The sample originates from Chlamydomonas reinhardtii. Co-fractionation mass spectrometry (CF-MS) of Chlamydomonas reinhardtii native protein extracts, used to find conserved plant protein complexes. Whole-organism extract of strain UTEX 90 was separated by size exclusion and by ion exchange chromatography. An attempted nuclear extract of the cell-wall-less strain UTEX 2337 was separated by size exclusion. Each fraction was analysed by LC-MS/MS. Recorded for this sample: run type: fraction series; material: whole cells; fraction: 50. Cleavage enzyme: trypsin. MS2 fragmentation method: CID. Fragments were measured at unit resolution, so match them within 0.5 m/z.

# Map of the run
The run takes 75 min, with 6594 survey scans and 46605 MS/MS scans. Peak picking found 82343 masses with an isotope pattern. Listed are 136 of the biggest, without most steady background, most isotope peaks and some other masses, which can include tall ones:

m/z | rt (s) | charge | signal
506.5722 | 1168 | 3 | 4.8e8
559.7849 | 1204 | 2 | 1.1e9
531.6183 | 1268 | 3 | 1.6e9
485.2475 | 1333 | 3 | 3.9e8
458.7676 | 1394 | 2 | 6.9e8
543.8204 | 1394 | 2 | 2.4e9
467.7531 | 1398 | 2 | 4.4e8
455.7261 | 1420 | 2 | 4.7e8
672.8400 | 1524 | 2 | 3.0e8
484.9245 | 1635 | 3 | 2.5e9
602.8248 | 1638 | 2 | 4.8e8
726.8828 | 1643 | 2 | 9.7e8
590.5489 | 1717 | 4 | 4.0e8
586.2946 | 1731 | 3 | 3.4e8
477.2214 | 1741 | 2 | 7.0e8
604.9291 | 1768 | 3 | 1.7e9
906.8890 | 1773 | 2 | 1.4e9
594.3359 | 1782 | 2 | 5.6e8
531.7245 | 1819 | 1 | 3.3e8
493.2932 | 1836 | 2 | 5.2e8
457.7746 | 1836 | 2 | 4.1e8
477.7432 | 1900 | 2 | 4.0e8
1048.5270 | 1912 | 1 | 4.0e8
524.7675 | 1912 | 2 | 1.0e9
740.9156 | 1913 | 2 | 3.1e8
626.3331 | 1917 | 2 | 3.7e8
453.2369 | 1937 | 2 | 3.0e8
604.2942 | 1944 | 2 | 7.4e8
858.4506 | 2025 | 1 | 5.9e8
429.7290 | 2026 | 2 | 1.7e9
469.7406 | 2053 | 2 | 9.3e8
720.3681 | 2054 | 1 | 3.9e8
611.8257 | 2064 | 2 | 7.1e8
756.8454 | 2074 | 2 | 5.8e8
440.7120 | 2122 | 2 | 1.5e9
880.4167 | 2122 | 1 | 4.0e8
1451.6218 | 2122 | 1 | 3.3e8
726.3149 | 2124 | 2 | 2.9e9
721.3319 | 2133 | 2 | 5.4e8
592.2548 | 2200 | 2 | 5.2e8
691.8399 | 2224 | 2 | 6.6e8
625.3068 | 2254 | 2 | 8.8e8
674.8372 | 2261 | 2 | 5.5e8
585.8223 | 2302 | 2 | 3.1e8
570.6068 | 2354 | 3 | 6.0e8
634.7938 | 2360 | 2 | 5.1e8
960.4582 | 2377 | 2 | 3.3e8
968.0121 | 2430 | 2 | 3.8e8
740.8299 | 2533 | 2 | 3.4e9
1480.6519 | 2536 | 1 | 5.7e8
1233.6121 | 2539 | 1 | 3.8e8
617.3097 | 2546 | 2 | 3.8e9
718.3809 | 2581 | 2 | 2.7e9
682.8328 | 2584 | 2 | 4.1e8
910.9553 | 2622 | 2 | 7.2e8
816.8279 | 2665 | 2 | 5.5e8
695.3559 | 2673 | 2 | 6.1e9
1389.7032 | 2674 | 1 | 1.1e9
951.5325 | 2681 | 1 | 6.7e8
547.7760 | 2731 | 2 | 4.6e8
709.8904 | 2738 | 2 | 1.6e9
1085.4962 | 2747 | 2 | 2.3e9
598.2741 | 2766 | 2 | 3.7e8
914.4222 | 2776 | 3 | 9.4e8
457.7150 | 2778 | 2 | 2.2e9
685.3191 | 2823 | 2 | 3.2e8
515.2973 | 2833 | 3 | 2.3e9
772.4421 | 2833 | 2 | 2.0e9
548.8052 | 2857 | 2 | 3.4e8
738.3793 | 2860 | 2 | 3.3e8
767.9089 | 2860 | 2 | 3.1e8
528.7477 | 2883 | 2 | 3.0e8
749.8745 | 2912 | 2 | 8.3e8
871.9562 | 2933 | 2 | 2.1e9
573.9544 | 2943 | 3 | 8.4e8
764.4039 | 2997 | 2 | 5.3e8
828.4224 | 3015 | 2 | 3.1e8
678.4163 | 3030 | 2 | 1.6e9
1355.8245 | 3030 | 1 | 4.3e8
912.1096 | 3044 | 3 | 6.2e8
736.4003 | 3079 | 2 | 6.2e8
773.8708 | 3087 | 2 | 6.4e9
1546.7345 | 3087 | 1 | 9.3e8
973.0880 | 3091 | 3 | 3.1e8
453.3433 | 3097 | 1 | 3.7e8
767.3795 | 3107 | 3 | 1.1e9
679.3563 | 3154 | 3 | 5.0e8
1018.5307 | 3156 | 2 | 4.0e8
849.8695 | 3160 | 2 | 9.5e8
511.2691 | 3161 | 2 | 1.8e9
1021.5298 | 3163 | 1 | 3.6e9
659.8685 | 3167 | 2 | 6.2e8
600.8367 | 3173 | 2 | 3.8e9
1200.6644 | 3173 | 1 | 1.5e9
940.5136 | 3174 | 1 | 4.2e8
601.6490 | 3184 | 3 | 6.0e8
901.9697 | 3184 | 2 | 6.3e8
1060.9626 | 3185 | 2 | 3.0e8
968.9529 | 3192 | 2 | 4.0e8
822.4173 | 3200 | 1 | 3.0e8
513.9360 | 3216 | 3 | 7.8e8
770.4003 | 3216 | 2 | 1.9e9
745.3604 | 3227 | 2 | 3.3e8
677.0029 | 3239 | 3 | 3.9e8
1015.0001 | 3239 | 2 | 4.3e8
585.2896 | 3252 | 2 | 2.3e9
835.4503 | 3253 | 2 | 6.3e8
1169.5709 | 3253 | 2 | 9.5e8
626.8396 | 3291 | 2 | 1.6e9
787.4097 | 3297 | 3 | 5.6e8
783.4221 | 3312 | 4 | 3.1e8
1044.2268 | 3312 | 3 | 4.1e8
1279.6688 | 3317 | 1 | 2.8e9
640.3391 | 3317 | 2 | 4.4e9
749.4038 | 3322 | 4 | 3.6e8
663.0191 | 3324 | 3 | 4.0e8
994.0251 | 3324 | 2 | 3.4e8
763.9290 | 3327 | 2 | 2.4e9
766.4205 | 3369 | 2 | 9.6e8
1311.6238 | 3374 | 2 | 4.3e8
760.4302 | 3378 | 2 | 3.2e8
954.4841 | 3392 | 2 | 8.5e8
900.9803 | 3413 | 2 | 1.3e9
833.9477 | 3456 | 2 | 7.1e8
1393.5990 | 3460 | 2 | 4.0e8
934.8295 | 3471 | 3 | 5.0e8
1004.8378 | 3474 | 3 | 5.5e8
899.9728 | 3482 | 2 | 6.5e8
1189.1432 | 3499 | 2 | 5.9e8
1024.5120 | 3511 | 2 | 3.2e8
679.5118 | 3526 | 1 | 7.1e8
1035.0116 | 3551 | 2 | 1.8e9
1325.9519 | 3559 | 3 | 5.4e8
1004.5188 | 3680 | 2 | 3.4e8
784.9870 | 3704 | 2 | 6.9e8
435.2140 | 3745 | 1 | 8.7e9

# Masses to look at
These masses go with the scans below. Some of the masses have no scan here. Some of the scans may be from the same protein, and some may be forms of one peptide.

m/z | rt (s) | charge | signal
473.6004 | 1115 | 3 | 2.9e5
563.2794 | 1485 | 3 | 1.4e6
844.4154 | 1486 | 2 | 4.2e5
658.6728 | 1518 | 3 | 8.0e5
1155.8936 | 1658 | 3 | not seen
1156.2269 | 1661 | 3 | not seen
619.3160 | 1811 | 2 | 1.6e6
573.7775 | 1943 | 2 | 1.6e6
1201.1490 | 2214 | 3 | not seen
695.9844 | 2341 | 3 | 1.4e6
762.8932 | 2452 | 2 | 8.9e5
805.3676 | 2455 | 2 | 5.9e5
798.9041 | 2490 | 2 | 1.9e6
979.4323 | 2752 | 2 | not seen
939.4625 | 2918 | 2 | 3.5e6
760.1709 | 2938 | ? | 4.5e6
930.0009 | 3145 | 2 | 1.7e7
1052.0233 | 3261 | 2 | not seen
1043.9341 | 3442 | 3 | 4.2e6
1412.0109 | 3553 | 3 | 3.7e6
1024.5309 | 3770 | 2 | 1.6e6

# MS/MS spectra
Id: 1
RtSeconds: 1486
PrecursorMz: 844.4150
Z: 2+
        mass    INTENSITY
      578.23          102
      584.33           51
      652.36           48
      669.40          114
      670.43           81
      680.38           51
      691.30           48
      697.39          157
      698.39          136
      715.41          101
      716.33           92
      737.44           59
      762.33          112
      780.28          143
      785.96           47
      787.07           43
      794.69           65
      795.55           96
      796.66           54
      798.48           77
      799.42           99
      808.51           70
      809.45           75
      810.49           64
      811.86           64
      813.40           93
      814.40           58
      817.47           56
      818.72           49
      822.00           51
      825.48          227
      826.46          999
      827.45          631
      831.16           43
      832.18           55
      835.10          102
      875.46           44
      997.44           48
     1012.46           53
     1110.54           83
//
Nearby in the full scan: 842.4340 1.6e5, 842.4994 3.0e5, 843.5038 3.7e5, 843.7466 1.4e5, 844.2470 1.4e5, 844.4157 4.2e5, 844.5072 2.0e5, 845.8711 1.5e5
Assignments: 578.23 is y6, 691.30 is y7, 737.44 is y15++, 762.33 is y8, 813.40 is b8, 814.40 is b8 13C, 875.46 is y9, 997.44 is b10, 1012.46 is y10, 1110.54 is b11
Best hit: LTGSTTDHLAIGSDSGR [fairly confident, 90%]
Source protein: Splicing factor 3B subunit 3 (CHLRE_08g372800v5, A0A2K3DHC5)

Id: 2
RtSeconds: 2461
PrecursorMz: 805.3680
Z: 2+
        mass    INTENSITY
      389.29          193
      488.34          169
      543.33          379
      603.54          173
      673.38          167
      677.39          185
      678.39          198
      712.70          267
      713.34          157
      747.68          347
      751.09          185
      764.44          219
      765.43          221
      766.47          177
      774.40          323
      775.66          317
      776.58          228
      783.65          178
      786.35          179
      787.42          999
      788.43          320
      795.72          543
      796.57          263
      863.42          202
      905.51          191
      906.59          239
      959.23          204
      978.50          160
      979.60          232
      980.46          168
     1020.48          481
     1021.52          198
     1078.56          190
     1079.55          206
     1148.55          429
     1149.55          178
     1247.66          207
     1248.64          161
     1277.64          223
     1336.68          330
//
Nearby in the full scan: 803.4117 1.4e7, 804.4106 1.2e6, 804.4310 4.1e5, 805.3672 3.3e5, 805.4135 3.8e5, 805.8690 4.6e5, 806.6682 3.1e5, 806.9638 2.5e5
Assignments: 389.29 is y3, 488.34 is y4, 673.38 is y6, 774.40 is y7, 905.51 is y8, 1020.48 is y9, 1021.52 is y9 13C, 1148.55 is y11, 1149.55 is y11 13C, 1277.64 is y12
Best hit: ANFEGADMTNAVVDR [confident, 99%]
Source protein: Thylakoid lumenal 17.4 kDa protein, chloroplastic (CHLRE_09g404000v5, A0A2K3DCL9)

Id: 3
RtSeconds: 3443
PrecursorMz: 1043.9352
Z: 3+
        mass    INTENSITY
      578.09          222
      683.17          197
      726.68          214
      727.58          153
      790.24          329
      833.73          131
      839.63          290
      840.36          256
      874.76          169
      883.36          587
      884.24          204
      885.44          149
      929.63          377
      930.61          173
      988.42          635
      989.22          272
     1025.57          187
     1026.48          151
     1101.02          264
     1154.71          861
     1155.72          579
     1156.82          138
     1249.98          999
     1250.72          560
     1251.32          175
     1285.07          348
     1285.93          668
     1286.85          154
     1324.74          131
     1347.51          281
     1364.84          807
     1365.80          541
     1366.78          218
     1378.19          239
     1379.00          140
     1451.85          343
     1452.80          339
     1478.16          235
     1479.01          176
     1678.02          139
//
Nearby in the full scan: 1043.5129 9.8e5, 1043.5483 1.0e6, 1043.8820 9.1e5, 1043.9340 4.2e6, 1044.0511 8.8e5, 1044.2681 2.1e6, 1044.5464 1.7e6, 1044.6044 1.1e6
Assignments: 578.09 is y11++, 683.17 is y13++, 726.68 is y14++, 790.24 is b16++, 839.63 is b17++, 883.36 is b18++, 929.63 is y8, 930.61 is y8 13C, 988.42 is b20++, 1101.02 is b23++, 1154.71 is y11, 1155.72 is y11 13C, 1250.72 is y12-NH3, 1285.07 is b27++, 1364.84 is y13, 1365.80 is y13 13C, 1378.19 is b28++, 1451.85 is y14, 1452.80 is y14 13C, 1478.16 is b30++, 1678.02 is b17
Best hit: ASLSVLRPGLAVTELAVSPLPGAPTAVWTVR at M+1 [fairly confident, 90%]
Source protein: Splicing factor 3B subunit 3 (CHLRE_08g372800v5, A0A2K3DHC5)

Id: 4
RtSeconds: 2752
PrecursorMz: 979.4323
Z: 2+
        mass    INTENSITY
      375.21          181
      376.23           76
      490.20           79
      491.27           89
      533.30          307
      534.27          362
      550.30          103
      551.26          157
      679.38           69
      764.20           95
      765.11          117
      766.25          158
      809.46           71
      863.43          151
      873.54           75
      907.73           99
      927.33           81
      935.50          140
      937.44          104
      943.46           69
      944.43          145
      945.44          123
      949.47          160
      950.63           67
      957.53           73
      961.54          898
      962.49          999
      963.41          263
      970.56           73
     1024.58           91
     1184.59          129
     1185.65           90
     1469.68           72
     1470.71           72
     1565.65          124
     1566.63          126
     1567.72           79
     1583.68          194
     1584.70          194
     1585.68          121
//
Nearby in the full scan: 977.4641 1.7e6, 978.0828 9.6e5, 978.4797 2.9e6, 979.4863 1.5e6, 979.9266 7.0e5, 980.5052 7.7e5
Assignments: 375.21 is y3, 809.46 is y7, 937.44 is y8, 970.56 is parent-H2O++, 1024.58 is y9, 1184.59 is y10, 1185.65 is y10 13C, 1469.68 is y13, 1565.65 is b14-H2O, 1583.68 is b14, 1584.70 is y14, 1585.68 is y14 13C
Best hit: NC(cam)VDGDLC(cam)SQYASIPMK [fairly confident, 90%]
Source protein: Splicing factor 3B subunit 3 (CHLRE_08g372800v5, A0A2K3DHC5)

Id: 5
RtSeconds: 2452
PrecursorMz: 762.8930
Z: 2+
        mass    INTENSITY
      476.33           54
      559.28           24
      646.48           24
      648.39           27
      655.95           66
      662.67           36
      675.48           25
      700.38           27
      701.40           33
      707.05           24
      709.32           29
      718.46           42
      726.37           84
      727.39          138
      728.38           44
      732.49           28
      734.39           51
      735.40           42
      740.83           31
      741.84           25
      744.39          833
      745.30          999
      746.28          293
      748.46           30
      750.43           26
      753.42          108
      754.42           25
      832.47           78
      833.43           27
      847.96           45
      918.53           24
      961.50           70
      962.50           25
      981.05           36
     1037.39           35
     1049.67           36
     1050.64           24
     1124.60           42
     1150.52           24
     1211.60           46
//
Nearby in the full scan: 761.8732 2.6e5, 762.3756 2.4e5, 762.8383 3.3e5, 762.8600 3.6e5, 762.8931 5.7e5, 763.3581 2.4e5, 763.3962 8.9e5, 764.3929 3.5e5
Assignments: 476.33 is y4, 646.48 is y6, 675.48 is b6-H2O, 732.49 is b7-H2O, 750.43 is b7, 753.42 is parent-H2O++, 832.47 is y8, 833.43 is y8 13C, 961.50 is y9, 962.50 is y9 13C, 1049.67 is b10, 1050.64 is b10 13C, 1124.60 is y10, 1150.52 is b11, 1211.60 is y11
Best hit: VTLSYEGEAVTEVK [fairly confident, 90%]
Source protein: Splicing factor 3B subunit 3 (CHLRE_08g372800v5, A0A2K3DHC5)

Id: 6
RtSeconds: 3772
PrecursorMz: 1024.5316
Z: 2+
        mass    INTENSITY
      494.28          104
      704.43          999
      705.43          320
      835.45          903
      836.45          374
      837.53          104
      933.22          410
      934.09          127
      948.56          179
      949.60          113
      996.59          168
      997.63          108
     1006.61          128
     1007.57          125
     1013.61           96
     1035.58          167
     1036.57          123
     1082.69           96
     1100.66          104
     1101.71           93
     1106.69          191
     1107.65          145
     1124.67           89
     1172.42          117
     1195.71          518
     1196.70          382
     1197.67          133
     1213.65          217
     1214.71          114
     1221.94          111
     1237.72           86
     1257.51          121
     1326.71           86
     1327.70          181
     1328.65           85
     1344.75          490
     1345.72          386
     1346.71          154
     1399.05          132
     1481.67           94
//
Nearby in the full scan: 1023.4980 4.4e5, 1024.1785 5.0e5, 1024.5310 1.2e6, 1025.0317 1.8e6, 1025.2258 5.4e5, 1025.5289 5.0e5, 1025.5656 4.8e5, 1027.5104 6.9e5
Assignments: 494.28 is y4, 704.43 is y6, 705.43 is y6 13C, 835.45 is y7, 836.45 is y7 13C, 948.56 is y8, 949.60 is y8 13C, 996.59 is b9-NH3, 997.63 is b9-NH3 13C, 1013.61 is b9, 1035.58 is y9, 1036.57 is y9 13C, 1082.69 is b10-H2O, 1100.66 is b10, 1106.69 is y10, 1107.65 is y10 13C, 1195.71 is b11-H2O, 1196.70 is b11-H2O 13C, 1213.65 is b11, 1214.71 is b11 13C, 1237.72 is y11, 1326.71 is b12-H2O, 1327.70 is b12-NH3, 1328.65 is b12-NH3 13C, 1344.75 is b12, 1345.72 is b12 13C, 1481.67 is y13
Best hit: NLLLIDEMASLMPITDMK [fairly confident, 90%]
Source protein: Splicing factor 3B subunit 3 (CHLRE_08g372800v5, A0A2K3DHC5)

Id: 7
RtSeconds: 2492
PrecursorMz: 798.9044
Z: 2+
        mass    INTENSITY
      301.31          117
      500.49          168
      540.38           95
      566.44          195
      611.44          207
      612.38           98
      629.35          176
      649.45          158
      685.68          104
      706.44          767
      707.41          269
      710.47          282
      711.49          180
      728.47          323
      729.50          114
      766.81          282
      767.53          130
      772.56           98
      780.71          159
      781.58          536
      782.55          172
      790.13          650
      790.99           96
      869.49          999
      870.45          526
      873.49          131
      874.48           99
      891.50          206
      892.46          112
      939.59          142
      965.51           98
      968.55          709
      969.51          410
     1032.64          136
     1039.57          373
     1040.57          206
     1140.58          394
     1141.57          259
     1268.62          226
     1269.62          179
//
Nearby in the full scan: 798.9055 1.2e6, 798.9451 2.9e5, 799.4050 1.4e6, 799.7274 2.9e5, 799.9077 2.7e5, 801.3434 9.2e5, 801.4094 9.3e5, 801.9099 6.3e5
Assignments: 301.31 is y3, 540.38 is b6-H2O, 611.44 is b7-H2O, 629.35 is b7, 649.45 is y6, 706.44 is y7, 707.41 is y7 13C, 710.47 is b8-H2O, 728.47 is b8, 729.50 is b8 13C, 790.13 is parent-H2O++, 869.49 is y8, 870.45 is y8 13C, 873.49 is b9-H2O, 891.50 is b9, 892.46 is b9 13C, 968.55 is y9, 969.51 is y9 13C, 1039.57 is y10, 1040.57 is y10 13C, 1140.58 is y11, 1141.57 is y11 13C, 1268.62 is y12, 1269.62 is y12 13C
Best hit: ASGIQTAVYGNFSGPK [confident, 99%]
Source protein: Splicing factor 3B subunit 3 (CHLRE_08g372800v5, A0A2K3DHC5)

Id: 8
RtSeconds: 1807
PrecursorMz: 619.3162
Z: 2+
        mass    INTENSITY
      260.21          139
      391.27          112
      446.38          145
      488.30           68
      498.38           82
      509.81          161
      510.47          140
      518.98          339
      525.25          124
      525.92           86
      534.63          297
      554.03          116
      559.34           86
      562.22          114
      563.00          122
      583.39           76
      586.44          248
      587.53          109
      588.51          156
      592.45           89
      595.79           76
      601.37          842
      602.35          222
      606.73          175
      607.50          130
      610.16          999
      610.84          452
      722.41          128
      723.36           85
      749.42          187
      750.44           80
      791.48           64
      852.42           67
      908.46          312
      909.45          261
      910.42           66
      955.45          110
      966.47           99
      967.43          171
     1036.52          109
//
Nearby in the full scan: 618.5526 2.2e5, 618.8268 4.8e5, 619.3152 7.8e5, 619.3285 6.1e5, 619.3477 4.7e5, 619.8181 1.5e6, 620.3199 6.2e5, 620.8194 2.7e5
Assignments: 534.63 is y10++, 563.00 is y11++, 586.44 is y6, 587.53 is y6 13C, 610.16 is parent-H2O++, 749.42 is y7 or b7, 966.47 is y9
Best hit: LGTGC(cam)YPISAAK [confident, 99%]
Source protein: Uncharacterized protein (CHLRE_02g087250v5, A8I8R3)

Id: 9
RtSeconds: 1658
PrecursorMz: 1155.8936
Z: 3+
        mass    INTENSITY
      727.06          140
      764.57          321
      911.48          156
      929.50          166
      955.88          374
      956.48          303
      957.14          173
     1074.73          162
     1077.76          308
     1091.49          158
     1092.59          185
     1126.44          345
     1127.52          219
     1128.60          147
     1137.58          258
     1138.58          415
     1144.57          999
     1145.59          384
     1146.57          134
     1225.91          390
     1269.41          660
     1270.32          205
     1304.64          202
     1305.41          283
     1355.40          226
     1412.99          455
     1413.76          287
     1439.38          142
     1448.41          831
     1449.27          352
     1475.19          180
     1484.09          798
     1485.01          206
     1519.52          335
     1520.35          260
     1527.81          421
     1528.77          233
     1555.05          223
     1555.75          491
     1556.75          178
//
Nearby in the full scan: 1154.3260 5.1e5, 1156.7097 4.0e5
Assignments: 764.57 is y16++, 911.48 is b12-H2O, 929.50 is b12, 955.88 is y20++, 1077.76 is y22++, 1144.57 is y12 or b14, 1225.91 is y25++, 1269.41 is y26++, 1304.64 is y27++, 1355.40 is y28++, 1412.99 is y29++, 1439.38 is y30-H2O++, 1448.41 is y30++, 1484.09 is y31++, 1519.52 is y32++, 1527.81 is y16, 1528.77 is y16 13C, 1555.05 is y33++, 1555.75 is b18, 1556.75 is b18 13C
Best hit: SAGAAAAAADTASQPASRPASQPASQPASQAASQAASR [fairly confident, 90%]
Source protein: Uncharacterized protein (CHLRE_01g019900v5, A0A2K3E5Z8)

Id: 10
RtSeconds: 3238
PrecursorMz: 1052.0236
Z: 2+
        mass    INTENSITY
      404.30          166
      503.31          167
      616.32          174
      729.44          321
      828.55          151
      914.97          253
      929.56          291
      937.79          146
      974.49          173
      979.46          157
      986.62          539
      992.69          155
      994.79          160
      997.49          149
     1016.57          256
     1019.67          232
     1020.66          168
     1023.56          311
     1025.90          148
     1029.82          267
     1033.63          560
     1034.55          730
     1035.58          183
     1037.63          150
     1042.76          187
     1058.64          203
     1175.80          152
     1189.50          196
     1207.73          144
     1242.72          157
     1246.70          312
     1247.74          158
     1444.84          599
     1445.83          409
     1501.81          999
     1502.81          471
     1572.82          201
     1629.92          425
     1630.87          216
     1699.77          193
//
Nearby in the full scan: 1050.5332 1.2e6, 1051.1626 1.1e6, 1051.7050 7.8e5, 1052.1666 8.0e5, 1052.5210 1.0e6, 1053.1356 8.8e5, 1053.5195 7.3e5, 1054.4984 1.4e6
Assignments: 404.30 is y4, 503.31 is y5, 616.32 is y6, 729.44 is y7, 828.55 is y8, 929.56 is y9, 986.62 is y21++, 1058.64 is y10, 1189.50 is y11, 1246.70 is y12, 1247.74 is y12 13C, 1444.84 is y14, 1445.83 is y14 13C, 1501.81 is y15, 1502.81 is y15 13C, 1572.82 is y16, 1629.92 is y17, 1630.87 is y17 13C, 1699.77 is b18
Best hit: MPGGMGAGPTGMETVLLVGTAR [confident, 99%]
Source protein: Splicing factor 3B subunit 3 (CHLRE_08g372800v5, A0A2K3DHC5)

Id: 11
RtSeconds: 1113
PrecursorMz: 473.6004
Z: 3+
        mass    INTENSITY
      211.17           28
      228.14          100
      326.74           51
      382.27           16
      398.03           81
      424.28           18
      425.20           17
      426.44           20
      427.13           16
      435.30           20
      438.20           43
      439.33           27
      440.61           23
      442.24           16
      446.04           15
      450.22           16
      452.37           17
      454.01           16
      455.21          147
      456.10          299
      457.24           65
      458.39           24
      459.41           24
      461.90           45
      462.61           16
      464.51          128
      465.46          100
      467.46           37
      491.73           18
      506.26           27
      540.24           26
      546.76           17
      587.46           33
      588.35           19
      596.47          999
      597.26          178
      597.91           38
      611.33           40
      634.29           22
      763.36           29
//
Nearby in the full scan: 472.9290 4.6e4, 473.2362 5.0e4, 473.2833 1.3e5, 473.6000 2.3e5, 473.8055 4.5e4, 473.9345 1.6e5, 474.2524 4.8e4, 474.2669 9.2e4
Assignments: 211.17 is b2-NH3, 228.14 is b2, 398.03 is y10+++, 438.20 is b4, 596.47 is y10++
Best hit: VQPLTLDHRPSR [leaning, 75%]; or anything else [doubtful, 25%]
Source protein: PPM-type phosphatase domain-containing protein (CHLRE_01g041450v5, A0A2K3E7E2), if the peptide is right

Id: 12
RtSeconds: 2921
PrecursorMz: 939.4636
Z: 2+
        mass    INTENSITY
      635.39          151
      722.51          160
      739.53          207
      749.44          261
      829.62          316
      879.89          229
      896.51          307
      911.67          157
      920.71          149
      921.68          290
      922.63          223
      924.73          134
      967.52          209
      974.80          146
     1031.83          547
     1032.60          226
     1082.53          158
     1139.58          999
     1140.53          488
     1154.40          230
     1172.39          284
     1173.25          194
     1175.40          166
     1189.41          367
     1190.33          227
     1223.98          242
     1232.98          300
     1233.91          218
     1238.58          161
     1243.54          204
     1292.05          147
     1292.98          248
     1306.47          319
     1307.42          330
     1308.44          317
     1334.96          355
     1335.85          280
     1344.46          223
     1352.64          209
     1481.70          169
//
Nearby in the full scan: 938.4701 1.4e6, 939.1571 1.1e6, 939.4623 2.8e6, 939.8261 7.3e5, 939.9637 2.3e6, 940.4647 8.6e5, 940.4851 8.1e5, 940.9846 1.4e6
Assignments: 635.39 is y5, 722.51 is b7-NH3, 739.53 is b7, 749.44 is y6, 896.51 is y7, 911.67 is b9, 967.52 is y8, 1082.53 is y9, 1139.58 is y10, 1140.53 is y10 13C, 1238.58 is y11, 1352.64 is y12, 1481.70 is y13
Best hit: ILAVENVGDAFNTQAC(cam)R [confident, 99%]
Source protein: Splicing factor 3B subunit 3 (CHLRE_08g372800v5, A0A2K3DHC5)

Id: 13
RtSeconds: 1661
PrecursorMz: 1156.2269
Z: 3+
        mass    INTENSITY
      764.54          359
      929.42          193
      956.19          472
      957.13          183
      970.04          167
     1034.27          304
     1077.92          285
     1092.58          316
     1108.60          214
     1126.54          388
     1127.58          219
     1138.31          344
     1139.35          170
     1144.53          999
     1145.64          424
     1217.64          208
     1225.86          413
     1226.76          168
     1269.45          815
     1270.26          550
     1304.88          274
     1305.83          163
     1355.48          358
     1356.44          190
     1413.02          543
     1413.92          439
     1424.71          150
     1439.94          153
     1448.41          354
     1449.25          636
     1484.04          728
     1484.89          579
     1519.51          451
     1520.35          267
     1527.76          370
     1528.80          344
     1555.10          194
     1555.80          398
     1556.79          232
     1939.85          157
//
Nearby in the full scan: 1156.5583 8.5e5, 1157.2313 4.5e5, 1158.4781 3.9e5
Assignments: 929.42 is b12, 970.04 is b22++, 1034.27 is y21++, 1077.92 is y22++, 1126.54 is b14-H2O, 1127.58 is b14-H2O 13C, 1144.53 is b14, 1225.86 is y25++, 1269.45 is y26++, 1355.48 is y28++, 1413.02 is y29++, 1424.71 is b32++, 1439.94 is y30-H2O++, 1484.04 is y31++, 1519.51 is y32++, 1555.10 is y33++, 1555.80 is b18, 1556.79 is b18 13C
Best hit: SAGAAAAAADTASQPASRPASQPASQPASQ(deam)AASQAASR [doubtful, 35%]; or SAGAAAAAADTASQ(deam)PASRPASQPASQPASQAASQAASR [doubtful, 20%]; or SAGAAAAAADTASQPASRPASQ(deam)PASQPASQAASQAASR [doubtful, 15%]; or SAGAAAAAADTASQPASRPASQPASQPASQAASQ(deam)AASR [doubtful, 5%]; or anything else [doubtful, 25%]
Source protein: Uncharacterized protein (CHLRE_01g019900v5, A0A2K3E5Z8), if the peptide is right

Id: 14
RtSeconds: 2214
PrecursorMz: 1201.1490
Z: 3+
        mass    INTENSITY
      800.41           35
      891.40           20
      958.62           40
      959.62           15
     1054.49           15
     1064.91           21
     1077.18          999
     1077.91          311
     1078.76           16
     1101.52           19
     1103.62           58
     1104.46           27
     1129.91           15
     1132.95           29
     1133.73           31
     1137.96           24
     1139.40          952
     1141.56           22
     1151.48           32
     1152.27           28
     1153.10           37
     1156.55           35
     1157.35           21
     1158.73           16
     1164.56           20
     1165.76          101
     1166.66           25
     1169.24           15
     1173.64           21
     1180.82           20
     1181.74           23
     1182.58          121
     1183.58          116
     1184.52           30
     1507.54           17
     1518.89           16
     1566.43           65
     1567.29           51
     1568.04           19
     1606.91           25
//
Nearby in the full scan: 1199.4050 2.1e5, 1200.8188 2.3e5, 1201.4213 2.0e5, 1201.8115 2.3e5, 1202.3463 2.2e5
Assignments: none
Best hit: no reliable match

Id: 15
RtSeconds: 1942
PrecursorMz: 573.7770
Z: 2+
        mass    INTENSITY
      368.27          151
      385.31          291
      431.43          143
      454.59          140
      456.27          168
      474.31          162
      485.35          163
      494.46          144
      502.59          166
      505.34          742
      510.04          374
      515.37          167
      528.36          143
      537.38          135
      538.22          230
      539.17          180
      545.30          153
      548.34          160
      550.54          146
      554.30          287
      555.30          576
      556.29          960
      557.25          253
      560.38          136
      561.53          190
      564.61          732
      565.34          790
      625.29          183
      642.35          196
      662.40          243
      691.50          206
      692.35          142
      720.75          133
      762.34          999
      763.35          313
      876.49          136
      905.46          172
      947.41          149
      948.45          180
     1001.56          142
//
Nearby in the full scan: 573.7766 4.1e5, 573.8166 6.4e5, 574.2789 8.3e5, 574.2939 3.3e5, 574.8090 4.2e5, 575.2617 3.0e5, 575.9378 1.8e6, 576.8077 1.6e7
Assignments: 368.27 is b5-NH3, 385.31 is b5, 474.31 is y8++, 505.34 is y4, 510.04 is y9++, 545.30 is y10++, 554.30 is b6-NH3, 564.61 is parent-H2O++, 625.29 is b7-NH3, 642.35 is b7, 762.34 is y6, 763.35 is y6 13C, 947.41 is y8, 1001.56 is y9-NH3
Best hit: GAAGQWAGC(cam)LR [confident, 99%]
Source protein: Splicing factor 3B subunit 3 (CHLRE_08g372800v5, A0A2K3DHC5)

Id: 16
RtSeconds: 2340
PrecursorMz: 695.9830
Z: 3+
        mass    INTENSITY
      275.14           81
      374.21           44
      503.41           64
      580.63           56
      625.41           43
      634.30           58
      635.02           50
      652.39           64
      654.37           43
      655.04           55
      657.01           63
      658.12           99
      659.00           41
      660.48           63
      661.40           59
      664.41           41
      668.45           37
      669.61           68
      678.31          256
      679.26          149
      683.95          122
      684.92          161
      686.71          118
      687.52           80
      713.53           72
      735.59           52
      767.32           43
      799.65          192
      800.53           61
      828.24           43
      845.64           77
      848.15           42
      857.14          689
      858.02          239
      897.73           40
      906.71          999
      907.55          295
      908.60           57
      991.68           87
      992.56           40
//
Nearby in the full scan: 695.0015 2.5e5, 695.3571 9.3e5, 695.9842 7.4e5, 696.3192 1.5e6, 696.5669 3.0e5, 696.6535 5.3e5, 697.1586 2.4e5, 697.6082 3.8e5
Assignments: 275.14 is b2 or y2, 374.21 is b3, 503.41 is y4, 658.12 is y17+++, 713.53 is y12++, 799.65 is y14++, 857.14 is y15++, 906.71 is y16++ or b16++
Best hit: NC(cam)VDGDLC(cam)SQYASIPMKK [fairly confident, 90%]
Source protein: Splicing factor 3B subunit 3 (CHLRE_08g372800v5, A0A2K3DHC5)

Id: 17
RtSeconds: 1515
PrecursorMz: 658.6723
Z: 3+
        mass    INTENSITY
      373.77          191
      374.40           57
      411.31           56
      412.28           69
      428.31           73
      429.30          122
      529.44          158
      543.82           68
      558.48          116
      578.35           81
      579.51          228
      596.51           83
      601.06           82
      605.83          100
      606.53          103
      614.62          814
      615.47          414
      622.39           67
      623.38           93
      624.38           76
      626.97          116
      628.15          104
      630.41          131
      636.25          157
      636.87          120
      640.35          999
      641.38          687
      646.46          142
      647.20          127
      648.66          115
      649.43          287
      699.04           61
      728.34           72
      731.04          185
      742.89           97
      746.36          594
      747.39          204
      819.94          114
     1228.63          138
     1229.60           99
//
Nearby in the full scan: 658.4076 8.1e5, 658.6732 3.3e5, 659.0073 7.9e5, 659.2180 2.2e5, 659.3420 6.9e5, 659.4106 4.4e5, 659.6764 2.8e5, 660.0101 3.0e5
Assignments: 373.77 is y8++, 543.82 is b11++, 578.35 is y6, 579.51 is b12++, 605.83 is b13-H2O++, 614.62 is b13++, 649.43 is y7, 699.04 is b15++, 728.34 is y8-H2O, 746.36 is y8, 747.39 is y8 13C, 1228.63 is b13, 1229.60 is b13 13C
Best hit: LLAAYHGTSTAAAPATSASGR [fairly confident, 90%]
Source protein: RING-type domain-containing protein (CHLRE_09g399439v5, A0A2K3DEW1)

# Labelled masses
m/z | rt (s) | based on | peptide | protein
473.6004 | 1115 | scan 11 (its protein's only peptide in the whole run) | VQPLTLDHRPSR (uncertain) | PPM-type phosphatase domain-containing protein (A0A2K3E7E2), if the peptide is right (rests on one peptide)
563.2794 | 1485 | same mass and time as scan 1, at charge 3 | LTGSTTDHLAIGSDSGR | Splicing factor 3B subunit 3 (A0A2K3DHC5)
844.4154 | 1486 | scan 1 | LTGSTTDHLAIGSDSGR | Splicing factor 3B subunit 3 (A0A2K3DHC5)
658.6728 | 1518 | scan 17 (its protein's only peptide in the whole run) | LLAAYHGTSTAAAPATSASGR | RING-type domain-containing protein (A0A2K3DEW1) (rests on one peptide)
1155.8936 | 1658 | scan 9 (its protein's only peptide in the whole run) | SAGAAAAAADTASQPASRPASQPASQPASQAASQAASR | Uncharacterized protein (A0A2K3E5Z8) (rests on one peptide)
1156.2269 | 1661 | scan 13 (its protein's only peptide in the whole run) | SAGAAAAAADTASQPASRPASQPASQPASQ(deam)AASQAASR (only a guess) | Uncharacterized protein (A0A2K3E5Z8), if the peptide is right (rests on one peptide)
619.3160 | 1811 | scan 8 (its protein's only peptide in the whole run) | LGTGC(cam)YPISAAK | Uncharacterized protein (A8I8R3) (rests on one peptide)
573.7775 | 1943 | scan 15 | GAAGQWAGC(cam)LR | Splicing factor 3B subunit 3 (A0A2K3DHC5)
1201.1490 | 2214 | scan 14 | no label | -
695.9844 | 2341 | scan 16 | NC(cam)VDGDLC(cam)SQYASIPMKK | Splicing factor 3B subunit 3 (A0A2K3DHC5)
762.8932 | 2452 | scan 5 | VTLSYEGEAVTEVK | Splicing factor 3B subunit 3 (A0A2K3DHC5)
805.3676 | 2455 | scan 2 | ANFEGADMTNAVVDR | Thylakoid lumenal 17.4 kDa protein, chloroplastic (A0A2K3DCL9)
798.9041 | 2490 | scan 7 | ASGIQTAVYGNFSGPK | Splicing factor 3B subunit 3 (A0A2K3DHC5)
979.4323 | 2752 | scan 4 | NC(cam)VDGDLC(cam)SQYASIPMK | Splicing factor 3B subunit 3 (A0A2K3DHC5)
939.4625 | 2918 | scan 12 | ILAVENVGDAFNTQAC(cam)R | Splicing factor 3B subunit 3 (A0A2K3DHC5)
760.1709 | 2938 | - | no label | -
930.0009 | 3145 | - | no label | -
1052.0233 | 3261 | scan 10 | MPGGMGAGPTGMETVLLVGTAR | Splicing factor 3B subunit 3 (A0A2K3DHC5)
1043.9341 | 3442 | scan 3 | ASLSVLRPGLAVTELAVSPLPGAPTAVWTVR at M+1 | Splicing factor 3B subunit 3 (A0A2K3DHC5)
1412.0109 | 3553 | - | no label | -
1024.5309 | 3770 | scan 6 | NLLLIDEMASLMPITDMK | Splicing factor 3B subunit 3 (A0A2K3DHC5)

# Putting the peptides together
- Scans 1, 3, 4, 5, 6, 7, 10, 12, 15 and 16: 10 peptides of Splicing factor 3B subunit 3 (CHLRE_08g372800v5, A0A2K3DHC5). These scans cover residues 11-26, 69-85, 309-322, 393-410, 432-462, 758-774, 846-856, 887-908 and 1170-1187 of its 1214 residues.